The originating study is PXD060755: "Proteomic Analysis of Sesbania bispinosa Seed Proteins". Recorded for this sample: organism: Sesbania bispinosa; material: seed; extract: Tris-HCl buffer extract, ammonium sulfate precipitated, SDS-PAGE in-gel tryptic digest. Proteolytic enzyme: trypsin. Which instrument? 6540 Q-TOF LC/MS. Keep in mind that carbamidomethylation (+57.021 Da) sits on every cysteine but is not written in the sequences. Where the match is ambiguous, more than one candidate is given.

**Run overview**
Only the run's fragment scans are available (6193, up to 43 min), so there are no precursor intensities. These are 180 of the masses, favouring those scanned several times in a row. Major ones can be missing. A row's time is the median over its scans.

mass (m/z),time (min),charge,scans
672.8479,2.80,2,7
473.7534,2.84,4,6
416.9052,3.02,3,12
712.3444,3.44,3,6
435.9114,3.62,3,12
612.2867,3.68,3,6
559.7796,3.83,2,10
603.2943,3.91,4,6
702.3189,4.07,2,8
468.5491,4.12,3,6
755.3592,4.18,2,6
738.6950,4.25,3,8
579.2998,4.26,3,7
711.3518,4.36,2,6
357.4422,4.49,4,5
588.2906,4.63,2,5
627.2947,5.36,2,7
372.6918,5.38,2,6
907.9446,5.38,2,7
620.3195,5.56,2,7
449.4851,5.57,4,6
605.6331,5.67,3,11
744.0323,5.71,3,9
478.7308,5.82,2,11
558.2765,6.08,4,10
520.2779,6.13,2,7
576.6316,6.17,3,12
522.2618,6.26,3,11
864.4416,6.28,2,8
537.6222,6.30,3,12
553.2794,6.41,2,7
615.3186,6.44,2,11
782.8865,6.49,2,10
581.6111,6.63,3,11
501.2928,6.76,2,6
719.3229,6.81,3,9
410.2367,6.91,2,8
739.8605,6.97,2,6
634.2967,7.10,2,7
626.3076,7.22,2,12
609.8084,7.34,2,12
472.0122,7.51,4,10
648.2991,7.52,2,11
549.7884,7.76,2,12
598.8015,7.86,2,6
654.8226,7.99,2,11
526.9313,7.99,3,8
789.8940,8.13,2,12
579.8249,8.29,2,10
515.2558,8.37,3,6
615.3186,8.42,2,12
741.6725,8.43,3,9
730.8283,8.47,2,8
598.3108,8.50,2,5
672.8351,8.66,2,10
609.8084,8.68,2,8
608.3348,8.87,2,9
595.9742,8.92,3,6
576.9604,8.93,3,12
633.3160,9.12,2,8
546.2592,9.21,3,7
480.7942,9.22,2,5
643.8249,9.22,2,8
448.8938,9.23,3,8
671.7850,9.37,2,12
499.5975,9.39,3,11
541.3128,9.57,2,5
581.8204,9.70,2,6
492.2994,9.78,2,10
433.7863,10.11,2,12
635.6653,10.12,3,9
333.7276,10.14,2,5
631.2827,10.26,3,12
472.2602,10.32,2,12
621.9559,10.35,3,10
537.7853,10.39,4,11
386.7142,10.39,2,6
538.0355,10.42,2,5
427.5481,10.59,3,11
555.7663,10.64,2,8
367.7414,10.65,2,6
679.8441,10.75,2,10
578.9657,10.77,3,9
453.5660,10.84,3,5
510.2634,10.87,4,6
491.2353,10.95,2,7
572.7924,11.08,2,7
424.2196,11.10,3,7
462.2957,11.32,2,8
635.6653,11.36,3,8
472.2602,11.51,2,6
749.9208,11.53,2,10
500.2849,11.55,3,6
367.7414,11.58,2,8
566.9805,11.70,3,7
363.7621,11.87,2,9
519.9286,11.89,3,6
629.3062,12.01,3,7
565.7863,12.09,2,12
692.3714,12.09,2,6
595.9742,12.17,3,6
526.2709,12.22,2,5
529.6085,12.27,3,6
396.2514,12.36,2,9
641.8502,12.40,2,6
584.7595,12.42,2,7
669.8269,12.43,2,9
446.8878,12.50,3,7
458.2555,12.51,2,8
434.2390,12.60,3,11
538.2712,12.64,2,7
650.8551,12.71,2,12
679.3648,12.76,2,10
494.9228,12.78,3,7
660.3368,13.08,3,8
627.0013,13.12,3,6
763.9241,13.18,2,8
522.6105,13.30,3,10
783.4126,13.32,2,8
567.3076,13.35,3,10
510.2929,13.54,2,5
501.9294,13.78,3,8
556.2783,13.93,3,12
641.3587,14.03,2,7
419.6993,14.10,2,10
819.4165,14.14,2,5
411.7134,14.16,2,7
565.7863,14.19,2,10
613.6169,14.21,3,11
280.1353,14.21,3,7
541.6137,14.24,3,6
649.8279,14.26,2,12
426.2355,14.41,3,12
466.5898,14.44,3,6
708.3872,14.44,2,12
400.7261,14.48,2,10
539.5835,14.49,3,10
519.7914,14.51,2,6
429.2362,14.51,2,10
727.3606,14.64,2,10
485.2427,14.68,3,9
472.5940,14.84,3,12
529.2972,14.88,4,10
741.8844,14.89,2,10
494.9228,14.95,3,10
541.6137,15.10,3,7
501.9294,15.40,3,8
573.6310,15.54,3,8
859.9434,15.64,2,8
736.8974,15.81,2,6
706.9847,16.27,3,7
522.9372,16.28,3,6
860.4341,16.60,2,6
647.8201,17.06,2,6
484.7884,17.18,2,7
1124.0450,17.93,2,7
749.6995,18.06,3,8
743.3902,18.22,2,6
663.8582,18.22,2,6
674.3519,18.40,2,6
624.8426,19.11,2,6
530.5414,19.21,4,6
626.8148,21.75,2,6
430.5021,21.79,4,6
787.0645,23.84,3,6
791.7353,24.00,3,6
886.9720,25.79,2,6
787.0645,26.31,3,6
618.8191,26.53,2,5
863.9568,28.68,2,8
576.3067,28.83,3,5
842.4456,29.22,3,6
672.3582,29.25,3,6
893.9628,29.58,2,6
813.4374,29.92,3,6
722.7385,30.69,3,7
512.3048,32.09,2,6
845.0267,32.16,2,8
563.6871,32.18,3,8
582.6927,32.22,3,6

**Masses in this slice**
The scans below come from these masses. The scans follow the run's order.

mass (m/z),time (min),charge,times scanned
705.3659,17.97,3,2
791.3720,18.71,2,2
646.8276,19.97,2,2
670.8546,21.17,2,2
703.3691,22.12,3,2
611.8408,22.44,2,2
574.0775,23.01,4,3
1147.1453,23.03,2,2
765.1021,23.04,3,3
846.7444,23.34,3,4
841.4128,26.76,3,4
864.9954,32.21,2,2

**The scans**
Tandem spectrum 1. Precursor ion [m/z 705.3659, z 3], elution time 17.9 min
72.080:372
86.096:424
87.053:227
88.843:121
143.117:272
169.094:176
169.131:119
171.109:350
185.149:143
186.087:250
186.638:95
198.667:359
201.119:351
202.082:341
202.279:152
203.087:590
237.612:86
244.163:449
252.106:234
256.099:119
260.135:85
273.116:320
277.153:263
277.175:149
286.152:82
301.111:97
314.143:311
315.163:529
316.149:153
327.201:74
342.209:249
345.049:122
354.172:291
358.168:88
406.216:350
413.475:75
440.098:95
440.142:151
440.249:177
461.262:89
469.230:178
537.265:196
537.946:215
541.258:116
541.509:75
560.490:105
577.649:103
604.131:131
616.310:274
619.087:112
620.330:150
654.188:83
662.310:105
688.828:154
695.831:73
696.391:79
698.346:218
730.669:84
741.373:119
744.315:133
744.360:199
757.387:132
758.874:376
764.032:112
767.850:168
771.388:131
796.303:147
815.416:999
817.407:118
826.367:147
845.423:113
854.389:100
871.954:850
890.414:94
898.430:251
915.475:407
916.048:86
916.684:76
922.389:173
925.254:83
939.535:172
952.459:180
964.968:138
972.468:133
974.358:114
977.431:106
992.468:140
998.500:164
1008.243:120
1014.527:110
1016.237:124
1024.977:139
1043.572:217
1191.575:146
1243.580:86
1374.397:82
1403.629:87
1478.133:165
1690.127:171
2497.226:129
Candidate: VANSIIGATCLVASPAERER
How sure: 0.90
Fragment annotation: 72.080 is immonium V, 86.096 is immonium L/I, 87.053 is immonium N, 143.117 is a2, 171.109 is b2, 273.116 is internal ANS, 286.152 is y2-H2O, 315.163 is internal NSI, 354.172 is b4-H2O, 757.387 is y6, 758.874 is y14++, 815.416 is y15++, 871.954 is y16++, 898.430 is y8-NH3, 915.475 is y8, 1014.527 is y9

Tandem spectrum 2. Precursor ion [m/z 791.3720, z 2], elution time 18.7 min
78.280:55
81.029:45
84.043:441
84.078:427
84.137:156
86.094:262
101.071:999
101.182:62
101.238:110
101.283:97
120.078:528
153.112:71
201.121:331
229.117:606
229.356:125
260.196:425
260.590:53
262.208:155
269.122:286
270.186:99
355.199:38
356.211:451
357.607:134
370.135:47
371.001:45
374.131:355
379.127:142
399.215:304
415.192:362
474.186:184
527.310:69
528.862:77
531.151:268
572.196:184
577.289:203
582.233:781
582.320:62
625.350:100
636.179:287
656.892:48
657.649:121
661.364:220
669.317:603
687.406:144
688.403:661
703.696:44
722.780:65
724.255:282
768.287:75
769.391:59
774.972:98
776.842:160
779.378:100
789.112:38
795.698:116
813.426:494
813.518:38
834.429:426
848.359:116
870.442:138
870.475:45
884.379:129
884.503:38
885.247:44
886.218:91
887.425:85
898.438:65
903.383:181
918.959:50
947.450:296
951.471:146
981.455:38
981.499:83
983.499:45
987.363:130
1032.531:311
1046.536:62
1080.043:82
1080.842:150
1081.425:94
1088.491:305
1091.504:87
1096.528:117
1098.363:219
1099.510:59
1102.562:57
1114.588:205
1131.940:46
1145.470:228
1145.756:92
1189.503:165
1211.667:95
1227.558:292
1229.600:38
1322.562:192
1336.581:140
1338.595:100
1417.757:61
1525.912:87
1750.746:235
Candidate: DLQEDFM[Oxidation]GGAEIIK
How sure: 0.90
Fragment annotation: 84.043 is immonium E-H2O, 84.078 is immonium K-NH3, 86.094 is immonium L/I, 101.071 is immonium Q, 120.078 is immonium F, 201.121 is a2, 229.117 is b2, 260.196 is y2, 687.406 is y7, 834.429 is y8, 981.499 is y9, 1032.531 is y10-CH4SO, 1096.528 is y10, 1145.470 is b11-CH4SO, 1322.562 is b12, 1336.581 is y12-NH3

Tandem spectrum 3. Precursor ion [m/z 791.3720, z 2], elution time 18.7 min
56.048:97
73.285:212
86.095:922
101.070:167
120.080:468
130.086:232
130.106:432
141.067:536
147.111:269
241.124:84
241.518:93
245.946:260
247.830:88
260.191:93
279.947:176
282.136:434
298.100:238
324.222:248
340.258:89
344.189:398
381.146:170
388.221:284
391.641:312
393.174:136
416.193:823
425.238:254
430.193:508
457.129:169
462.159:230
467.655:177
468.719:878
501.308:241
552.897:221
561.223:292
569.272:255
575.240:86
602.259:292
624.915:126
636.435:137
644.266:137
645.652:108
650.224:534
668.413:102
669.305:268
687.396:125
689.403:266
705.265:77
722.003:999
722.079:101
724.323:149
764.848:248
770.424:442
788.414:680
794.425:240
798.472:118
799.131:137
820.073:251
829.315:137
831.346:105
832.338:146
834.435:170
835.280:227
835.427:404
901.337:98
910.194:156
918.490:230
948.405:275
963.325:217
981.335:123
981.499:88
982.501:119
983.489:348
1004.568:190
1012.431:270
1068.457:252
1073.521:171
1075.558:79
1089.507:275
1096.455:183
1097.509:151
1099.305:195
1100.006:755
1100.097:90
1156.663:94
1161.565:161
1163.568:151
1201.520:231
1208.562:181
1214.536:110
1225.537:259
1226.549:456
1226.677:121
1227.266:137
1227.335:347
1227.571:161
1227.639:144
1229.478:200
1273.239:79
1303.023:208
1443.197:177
The same precursor as scan 2 and at about the same time. Recurring here: that scan's y2, y7, y8 and y9.
Candidate: DLQEDFM[Oxidation]GGAEIIK
How sure: 0.90
Fragment annotation: 86.095 is immonium L/I, 101.070 is immonium Q, 120.080 is immonium F, 130.086 is y1-NH3, 147.111 is y1, 260.191 is y2, 687.396 is y7, 770.424 is y8-CH4SO, 831.346 is b7-CH4SO, 834.435 is y8, 981.499 is y9, 1161.565 is y11-CH4SO, 1208.562 is y11-NH3, 1225.537 is y11

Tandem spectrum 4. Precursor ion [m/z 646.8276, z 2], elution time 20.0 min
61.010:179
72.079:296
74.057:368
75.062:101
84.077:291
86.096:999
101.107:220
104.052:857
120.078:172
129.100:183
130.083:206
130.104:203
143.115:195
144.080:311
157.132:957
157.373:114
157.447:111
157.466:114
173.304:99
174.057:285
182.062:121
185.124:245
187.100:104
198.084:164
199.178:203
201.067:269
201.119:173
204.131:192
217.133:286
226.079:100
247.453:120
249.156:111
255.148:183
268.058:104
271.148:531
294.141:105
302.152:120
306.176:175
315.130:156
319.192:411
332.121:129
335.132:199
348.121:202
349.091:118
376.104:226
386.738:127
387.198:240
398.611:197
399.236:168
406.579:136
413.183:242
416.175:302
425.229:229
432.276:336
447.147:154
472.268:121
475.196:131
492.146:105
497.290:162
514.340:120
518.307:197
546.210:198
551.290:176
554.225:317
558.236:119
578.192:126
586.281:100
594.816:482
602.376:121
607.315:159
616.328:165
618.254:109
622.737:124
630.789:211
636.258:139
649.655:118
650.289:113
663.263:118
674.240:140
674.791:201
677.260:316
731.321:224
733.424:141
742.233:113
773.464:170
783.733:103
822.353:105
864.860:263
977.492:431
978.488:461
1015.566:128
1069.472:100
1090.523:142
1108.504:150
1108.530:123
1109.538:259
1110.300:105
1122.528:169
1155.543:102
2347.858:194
Candidate: ALMDEMAVIATK
How sure: 0.99
Fragment annotation: 72.079 is immonium V, 74.057 is immonium T, 84.077 is immonium K-NH3, 86.096 is immonium L/I, 101.107 is immonium K, 104.052 is immonium M, 129.100 is y1-H2O, 130.083 is y1-NH3, 157.132 is a2, 185.124 is b2, 302.152 is internal MAV, 319.192 is y3, 332.121 is internal EMA, 413.183 is b4-H2O, 432.276 is y4, 447.147 is internal DEMA, 514.340 is y5-NH3, 602.376 is y6, 733.424 is y7, 977.492 is y9, 978.488 is y9 isotope, 1090.523 is y10-H2O, 1108.530 is y10

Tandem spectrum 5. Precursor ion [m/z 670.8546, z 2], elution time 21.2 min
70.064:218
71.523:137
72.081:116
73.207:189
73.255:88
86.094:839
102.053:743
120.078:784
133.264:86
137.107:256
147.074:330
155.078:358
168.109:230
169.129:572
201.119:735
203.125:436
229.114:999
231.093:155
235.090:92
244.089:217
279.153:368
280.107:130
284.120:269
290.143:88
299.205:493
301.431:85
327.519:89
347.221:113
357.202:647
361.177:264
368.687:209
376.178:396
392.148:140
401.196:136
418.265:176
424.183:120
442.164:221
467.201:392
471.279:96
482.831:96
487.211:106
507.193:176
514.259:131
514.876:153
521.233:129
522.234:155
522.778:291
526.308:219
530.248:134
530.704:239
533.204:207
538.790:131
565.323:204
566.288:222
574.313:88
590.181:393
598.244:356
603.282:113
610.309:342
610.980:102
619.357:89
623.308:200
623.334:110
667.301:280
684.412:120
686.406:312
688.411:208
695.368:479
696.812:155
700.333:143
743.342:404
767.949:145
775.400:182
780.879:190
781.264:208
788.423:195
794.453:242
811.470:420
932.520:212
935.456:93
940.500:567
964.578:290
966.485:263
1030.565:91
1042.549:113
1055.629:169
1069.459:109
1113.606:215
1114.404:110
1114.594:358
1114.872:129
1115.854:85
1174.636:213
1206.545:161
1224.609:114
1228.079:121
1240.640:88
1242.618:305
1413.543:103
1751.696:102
Candidate: VEATEVFFAVTK
How sure: 0.99
Fragment annotation: 72.081 is immonium V, 102.053 is immonium E, 120.078 is immonium F, 201.119 is a2, 229.114 is b2, 347.221 is y3, 401.196 is b4, 418.265 is y4, 530.248 is b5, 565.323 is y5, 695.368 is y6-NH3, 794.453 is y7-NH3, 811.470 is y7, 940.500 is y8, 1224.609 is y11-NH3

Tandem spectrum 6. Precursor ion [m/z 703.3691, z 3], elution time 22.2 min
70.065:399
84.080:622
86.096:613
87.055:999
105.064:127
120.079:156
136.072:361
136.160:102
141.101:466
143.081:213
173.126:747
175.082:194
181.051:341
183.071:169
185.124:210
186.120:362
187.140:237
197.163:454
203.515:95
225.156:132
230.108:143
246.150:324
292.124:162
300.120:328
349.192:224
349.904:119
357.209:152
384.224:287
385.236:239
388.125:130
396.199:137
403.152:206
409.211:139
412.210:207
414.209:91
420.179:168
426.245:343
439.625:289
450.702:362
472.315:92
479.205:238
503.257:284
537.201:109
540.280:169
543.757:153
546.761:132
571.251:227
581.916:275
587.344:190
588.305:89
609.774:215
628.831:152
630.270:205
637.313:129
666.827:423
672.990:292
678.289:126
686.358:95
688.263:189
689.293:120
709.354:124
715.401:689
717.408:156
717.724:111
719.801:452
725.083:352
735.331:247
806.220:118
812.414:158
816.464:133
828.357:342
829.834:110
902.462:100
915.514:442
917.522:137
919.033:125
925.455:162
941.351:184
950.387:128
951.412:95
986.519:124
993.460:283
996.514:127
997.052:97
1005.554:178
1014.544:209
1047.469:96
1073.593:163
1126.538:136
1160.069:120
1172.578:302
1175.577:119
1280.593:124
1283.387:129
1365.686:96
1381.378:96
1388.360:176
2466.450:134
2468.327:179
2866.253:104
Candidate: LKQQYTLCSASLQDIIAR
How sure: 0.90
Fragment annotation: 84.080 is immonium K-NH3, 86.096 is immonium L/I, 136.072 is immonium Y, 225.156 is b2-NH3, 246.150 is y2, 349.192 is y6-H2O++, 472.315 is y4, 587.344 is y5, 588.305 is b10-H2O++, 715.401 is y6, 915.514 is y8, 925.455 is y16-NH3++, 986.519 is y9, 1073.593 is y10, 1175.577 is b10-H2O, 1280.593 is b11

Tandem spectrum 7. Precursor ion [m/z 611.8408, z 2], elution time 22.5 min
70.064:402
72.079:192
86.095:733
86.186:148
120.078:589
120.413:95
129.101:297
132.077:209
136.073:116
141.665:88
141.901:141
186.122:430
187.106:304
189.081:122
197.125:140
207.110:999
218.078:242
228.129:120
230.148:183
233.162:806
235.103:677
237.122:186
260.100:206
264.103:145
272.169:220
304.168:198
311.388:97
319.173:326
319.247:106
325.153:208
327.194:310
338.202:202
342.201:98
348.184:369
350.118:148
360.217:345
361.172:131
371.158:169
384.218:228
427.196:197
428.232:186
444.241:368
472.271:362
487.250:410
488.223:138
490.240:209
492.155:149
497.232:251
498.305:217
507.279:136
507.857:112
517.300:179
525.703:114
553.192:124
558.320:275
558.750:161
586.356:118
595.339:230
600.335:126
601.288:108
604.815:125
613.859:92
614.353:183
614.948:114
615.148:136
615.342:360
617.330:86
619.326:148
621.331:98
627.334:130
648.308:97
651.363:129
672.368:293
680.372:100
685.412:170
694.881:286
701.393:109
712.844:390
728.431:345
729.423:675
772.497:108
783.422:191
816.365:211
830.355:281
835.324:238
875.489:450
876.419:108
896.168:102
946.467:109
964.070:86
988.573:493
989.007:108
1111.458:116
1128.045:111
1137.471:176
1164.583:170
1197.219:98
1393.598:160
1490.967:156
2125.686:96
Candidate: SFLFLGPTGVGK
How sure: 0.99
Fragment annotation: 70.064 is immonium P, 72.079 is immonium V, 86.095 is immonium L/I, 120.078 is immonium F, 129.101 is y1-H2O, 186.122 is y2-H2O, 187.106 is y2-NH3, 207.110 is a2, 235.103 is b2, 348.184 is b3, 360.217 is y4, 444.241 is y5-NH3, 558.320 is y6, 615.342 is y7, 728.431 is y8, 875.489 is y9, 988.573 is y10

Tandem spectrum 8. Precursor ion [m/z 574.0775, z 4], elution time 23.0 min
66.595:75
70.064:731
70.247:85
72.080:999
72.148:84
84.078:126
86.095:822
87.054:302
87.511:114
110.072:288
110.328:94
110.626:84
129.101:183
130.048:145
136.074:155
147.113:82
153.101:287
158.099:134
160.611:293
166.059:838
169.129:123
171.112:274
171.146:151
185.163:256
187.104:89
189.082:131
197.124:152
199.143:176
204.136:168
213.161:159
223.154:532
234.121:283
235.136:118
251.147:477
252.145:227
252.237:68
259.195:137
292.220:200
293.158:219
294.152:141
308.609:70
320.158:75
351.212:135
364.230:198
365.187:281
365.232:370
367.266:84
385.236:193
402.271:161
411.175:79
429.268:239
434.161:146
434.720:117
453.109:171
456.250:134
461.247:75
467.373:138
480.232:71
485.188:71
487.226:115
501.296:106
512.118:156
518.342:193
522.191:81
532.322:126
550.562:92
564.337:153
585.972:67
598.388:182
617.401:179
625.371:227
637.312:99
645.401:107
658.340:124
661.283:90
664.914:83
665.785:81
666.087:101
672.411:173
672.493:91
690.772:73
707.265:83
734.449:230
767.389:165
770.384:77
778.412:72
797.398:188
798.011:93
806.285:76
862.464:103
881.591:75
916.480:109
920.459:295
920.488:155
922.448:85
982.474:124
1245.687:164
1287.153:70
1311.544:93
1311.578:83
Candidate: IHLSLVANPSHLEAVNPVVVGK
How sure: 0.90
Fragment annotation: 70.064 is immonium P, 72.080 is immonium V, 84.078 is immonium K-NH3, 86.095 is immonium L/I, 87.054 is immonium N, 110.072 is immonium H, 129.101 is y1-H2O, 147.113 is y1, 187.104 is y2-NH3, 204.136 is y2, 223.154 is a2, 251.147 is b2, 364.230 is b3, 385.236 is y4-NH3, 402.271 is y4, 564.337 is b5, 598.388 is y6, 645.401 is b6-H2O, 734.449 is b7

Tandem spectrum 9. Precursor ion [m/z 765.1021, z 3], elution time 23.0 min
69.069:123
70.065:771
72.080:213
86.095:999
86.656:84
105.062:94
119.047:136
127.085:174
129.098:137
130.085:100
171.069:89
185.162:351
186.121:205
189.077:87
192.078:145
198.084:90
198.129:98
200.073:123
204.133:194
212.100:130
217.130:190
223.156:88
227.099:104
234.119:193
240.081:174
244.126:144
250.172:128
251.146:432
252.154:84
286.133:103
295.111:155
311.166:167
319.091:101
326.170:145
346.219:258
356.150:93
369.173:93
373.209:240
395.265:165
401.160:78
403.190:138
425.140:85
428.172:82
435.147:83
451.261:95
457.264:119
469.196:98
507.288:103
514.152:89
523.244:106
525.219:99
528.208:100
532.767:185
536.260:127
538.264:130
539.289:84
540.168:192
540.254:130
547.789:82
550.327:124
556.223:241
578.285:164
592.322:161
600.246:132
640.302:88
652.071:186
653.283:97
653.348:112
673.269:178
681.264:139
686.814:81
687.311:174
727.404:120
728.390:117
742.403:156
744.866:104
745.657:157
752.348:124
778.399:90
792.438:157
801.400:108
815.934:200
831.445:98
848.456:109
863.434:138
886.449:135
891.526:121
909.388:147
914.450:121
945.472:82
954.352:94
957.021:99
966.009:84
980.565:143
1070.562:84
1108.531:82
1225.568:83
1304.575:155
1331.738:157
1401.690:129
Candidate: IHLSLVANPSHLEAVNPVVVGK
How sure: 0.60
Fragment annotation: 70.065 is immonium P, 72.080 is immonium V, 86.095 is immonium L/I, 129.098 is y1-H2O, 130.085 is y1-NH3, 186.121 is y2-H2O, 204.133 is y2, 217.130 is b4-H2O++, 223.156 is a2, 251.146 is b2, 252.154 is b2 isotope, 311.166 is internal VNP, 346.219 is b3-H2O, 395.265 is internal PVVV, 451.261 is b4, 727.404 is y21+++, 815.934 is y16++, 831.445 is b8-NH3, 848.456 is b16++, 957.021 is y19-NH3++, 1331.738 is y13-NH3

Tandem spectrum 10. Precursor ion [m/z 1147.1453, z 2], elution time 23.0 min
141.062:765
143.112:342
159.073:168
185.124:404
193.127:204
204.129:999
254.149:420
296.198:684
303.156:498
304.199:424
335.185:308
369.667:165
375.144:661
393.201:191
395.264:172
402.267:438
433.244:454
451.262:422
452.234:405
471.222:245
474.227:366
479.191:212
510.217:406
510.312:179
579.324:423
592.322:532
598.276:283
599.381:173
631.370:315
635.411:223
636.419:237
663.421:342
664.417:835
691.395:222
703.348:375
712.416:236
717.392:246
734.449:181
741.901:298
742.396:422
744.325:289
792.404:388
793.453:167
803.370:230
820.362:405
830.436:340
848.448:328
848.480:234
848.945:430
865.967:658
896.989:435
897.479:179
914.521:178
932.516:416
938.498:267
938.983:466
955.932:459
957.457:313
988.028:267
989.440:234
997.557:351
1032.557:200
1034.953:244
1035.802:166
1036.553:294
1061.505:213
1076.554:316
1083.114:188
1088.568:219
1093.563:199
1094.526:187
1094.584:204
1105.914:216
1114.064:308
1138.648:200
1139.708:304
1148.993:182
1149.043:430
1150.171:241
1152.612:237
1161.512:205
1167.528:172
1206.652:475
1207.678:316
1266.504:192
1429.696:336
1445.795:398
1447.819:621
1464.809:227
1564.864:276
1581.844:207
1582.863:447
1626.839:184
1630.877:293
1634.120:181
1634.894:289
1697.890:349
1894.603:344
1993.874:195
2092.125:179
Same neutral mass as scan 8, in a different charge state and at about the same time. Shared peaks include that scan's b7, y2 and y4.
Candidate: IHLSLVANPSHLEAVNPVVVGK
How sure: 0.98
Fragment annotation: 204.129 is y2, 296.198 is internal PVV, 395.264 is internal PVVV, 402.267 is y4, 433.244 is b4-H2O, 451.262 is b4, 631.370 is y12++, 635.411 is a6, 663.421 is b6, 712.416 is y7, 734.449 is b7, 741.901 is b14++, 742.396 is b14++ isotope, 848.448 is b16++, 848.480 is b8, 848.945 is b16++ isotope, 896.989 is b17++, 897.479 is b17++ isotope, 1032.557 is b10, 1036.553 is b20-H2O++, 1138.648 is precursor-NH3++, 1152.612 is b11-NH3, 1445.795 is y14, 1464.809 is b14-H2O, 1564.864 is b15-NH3, 1581.844 is b15, 1630.877 is y16

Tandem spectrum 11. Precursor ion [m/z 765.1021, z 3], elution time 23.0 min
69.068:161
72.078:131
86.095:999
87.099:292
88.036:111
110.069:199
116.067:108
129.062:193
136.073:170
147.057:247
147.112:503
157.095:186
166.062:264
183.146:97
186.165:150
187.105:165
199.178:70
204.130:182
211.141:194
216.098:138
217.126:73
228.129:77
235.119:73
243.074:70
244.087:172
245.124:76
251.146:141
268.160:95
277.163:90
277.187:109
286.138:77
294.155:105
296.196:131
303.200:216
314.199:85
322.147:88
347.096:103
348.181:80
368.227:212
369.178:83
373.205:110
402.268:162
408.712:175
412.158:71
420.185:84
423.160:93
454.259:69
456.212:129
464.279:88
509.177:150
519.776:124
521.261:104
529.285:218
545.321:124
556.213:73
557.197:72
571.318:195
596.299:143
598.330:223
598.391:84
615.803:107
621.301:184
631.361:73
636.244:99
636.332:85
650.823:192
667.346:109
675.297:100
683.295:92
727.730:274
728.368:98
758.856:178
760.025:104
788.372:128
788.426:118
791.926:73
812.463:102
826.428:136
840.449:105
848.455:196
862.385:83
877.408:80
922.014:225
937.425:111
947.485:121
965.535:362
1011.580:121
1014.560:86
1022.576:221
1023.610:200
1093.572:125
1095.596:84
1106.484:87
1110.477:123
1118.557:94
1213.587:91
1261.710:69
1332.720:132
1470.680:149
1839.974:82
Same neutral mass as scan 8, at another charge and at about the same time. Shared peaks include that scan's b2, y1, y2, y4 and y6.
Candidate: IHLSLVANPSHLEAVNPVVVGK
How sure: 0.90
Fragment annotation: 72.078 is immonium V, 86.095 is immonium L/I, 110.069 is immonium H, 147.112 is y1, 187.105 is y2-NH3, 204.130 is y2, 217.126 is b4-H2O++, 251.146 is b2, 296.196 is internal PVV, 303.200 is y3, 314.199 is internal LSL, 322.147 is internal PSH, 402.268 is y4, 464.279 is b9-H2O++, 598.391 is y6, 631.361 is y12++, 848.455 is b16++, 922.014 is y18++, 965.535 is y19++, 1011.580 is y10, 1014.560 is b10-H2O, 1261.710 is y12

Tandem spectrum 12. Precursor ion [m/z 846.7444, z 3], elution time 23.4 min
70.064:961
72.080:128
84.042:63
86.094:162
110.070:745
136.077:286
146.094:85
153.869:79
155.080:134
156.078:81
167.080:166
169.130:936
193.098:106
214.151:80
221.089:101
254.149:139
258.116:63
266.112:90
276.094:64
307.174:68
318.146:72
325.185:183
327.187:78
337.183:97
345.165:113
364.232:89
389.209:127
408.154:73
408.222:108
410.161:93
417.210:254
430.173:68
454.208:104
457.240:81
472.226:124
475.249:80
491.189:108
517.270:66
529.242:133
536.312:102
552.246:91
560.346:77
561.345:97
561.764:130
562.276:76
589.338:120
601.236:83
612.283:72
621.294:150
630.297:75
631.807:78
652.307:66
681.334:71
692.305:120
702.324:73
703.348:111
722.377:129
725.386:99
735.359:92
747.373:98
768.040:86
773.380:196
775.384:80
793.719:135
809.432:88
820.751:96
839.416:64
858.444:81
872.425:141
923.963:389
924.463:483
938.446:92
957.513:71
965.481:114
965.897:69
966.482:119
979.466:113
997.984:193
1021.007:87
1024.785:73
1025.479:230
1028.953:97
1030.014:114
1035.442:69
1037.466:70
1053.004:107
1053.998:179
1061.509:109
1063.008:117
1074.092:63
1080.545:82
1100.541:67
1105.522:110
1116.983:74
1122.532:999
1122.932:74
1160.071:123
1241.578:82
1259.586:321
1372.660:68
Candidate: YGPAKM[Oxidation]PYTLLYPSSEEGLTFR picked at isotope +2
How sure: 0.60
Other possibilities: YGPAKMP[Oxidation]YTLLYPSSEEGLTFR picked at isotope +2 [0.20]
Too few site-determining ions to place the modification firmly.
Fragment annotation (first sequence): 70.064 is immonium P, 84.042 is immonium E-H2O, 86.094 is immonium L/I, 136.077 is immonium Y, 193.098 is a2, 221.089 is b2, 318.146 is b3, 408.154 is internal M[Oxidation]PY, 417.210 is y7-H2O++, 475.249 is internal PYTL, 517.270 is b5, 536.312 is y4, 561.764 is y10++, 722.377 is y6, 747.373 is b13-H2O++, 938.446 is y8, 1025.479 is b9, 1122.532 is y10

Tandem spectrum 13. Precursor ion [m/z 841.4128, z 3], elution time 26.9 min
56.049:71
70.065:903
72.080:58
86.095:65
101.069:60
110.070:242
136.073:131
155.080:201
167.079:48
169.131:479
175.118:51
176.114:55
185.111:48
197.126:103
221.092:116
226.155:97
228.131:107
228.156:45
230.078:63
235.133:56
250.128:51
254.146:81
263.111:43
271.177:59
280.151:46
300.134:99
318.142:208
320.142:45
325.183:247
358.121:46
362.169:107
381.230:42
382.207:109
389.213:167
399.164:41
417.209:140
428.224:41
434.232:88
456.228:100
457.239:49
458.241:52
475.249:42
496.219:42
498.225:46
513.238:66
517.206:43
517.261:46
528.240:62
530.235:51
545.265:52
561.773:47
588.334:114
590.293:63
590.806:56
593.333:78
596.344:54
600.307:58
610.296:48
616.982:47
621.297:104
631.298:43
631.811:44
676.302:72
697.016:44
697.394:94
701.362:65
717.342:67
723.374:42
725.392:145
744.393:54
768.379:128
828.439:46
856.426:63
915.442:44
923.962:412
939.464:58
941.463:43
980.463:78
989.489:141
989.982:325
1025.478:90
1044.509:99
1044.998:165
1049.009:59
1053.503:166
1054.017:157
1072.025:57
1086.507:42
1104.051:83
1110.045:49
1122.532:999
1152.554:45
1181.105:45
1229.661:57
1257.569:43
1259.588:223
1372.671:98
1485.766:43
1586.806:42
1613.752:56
Candidate: YGPAKMPYTLLYPSSEEGLTFR picked at isotope +2
How sure: 0.50
Fragment annotation: 70.065 is immonium P, 86.095 is immonium L/I, 136.073 is immonium Y, 175.118 is y1, 221.092 is b2, 250.128 is b5-H2O++, 300.134 is b3-H2O, 318.142 is b3, 362.169 is internal PYT, 417.209 is y7-H2O++, 428.224 is internal PAKM, 475.249 is internal PYTL, 496.219 is b9-H2O++, 513.238 is y9++, 517.261 is b5, 561.773 is b10++, 588.334 is internal PYTLL, 593.333 is y5, 631.298 is b6-NH3, 1025.478 is y9, 1122.532 is b10

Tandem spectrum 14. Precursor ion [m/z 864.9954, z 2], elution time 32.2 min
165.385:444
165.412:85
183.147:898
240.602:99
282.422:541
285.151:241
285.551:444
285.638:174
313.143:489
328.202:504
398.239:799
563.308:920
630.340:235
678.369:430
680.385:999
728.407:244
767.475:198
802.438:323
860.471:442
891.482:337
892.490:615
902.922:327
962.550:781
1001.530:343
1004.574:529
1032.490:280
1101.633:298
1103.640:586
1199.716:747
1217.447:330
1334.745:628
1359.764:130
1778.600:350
Candidate: VANLVEYLVGPLGSGLK
How sure: 0.90
Fragment annotation: 285.151 is b3, 398.239 is b4, 728.407 is y8, 1001.530 is b9, 1103.640 is y11

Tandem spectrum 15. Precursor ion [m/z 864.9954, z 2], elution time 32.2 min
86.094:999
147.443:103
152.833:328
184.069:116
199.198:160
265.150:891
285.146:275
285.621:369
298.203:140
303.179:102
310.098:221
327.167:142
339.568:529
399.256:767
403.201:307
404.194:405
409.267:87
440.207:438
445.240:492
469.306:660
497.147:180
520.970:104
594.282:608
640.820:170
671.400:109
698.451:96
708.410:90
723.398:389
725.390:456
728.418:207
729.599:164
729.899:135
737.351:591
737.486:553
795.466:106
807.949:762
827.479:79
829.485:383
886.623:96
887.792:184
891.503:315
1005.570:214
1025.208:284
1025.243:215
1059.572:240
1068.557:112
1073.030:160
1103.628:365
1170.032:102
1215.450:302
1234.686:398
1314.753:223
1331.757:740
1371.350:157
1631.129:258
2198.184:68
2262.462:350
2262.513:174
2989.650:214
Same precursor as scan 14 and at about the same time. The peaks in common include scan 14's b3, y8 and y11.
Candidate: VANLVEYLVGPLGSGLK
How sure: 0.90
Fragment annotation: 86.094 is immonium L/I, 285.146 is b3, 671.400 is y7, 728.418 is y8, 827.479 is y9, 1103.628 is y11, 1331.757 is y13

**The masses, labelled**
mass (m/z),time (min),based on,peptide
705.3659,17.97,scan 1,VANSIIGATCLVASPAERER
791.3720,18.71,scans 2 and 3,DLQEDFM[Oxidation]GGAEIIK
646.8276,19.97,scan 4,ALMDEMAVIATK
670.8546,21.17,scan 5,VEATEVFFAVTK
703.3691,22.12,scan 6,LKQQYTLCSASLQDIIAR
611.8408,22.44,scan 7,SFLFLGPTGVGK
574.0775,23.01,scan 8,IHLSLVANPSHLEAVNPVVVGK
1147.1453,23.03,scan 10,IHLSLVANPSHLEAVNPVVVGK
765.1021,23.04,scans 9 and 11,IHLSLVANPSHLEAVNPVVVGK
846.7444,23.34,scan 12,YGPAKM[Oxidation]PYTLLYPSSEEGLTFR picked at isotope +2 (uncertain)
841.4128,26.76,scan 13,YGPAKMPYTLLYPSSEEGLTFR picked at isotope +2 (uncertain)
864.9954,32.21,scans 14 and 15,VANLVEYLVGPLGSGLK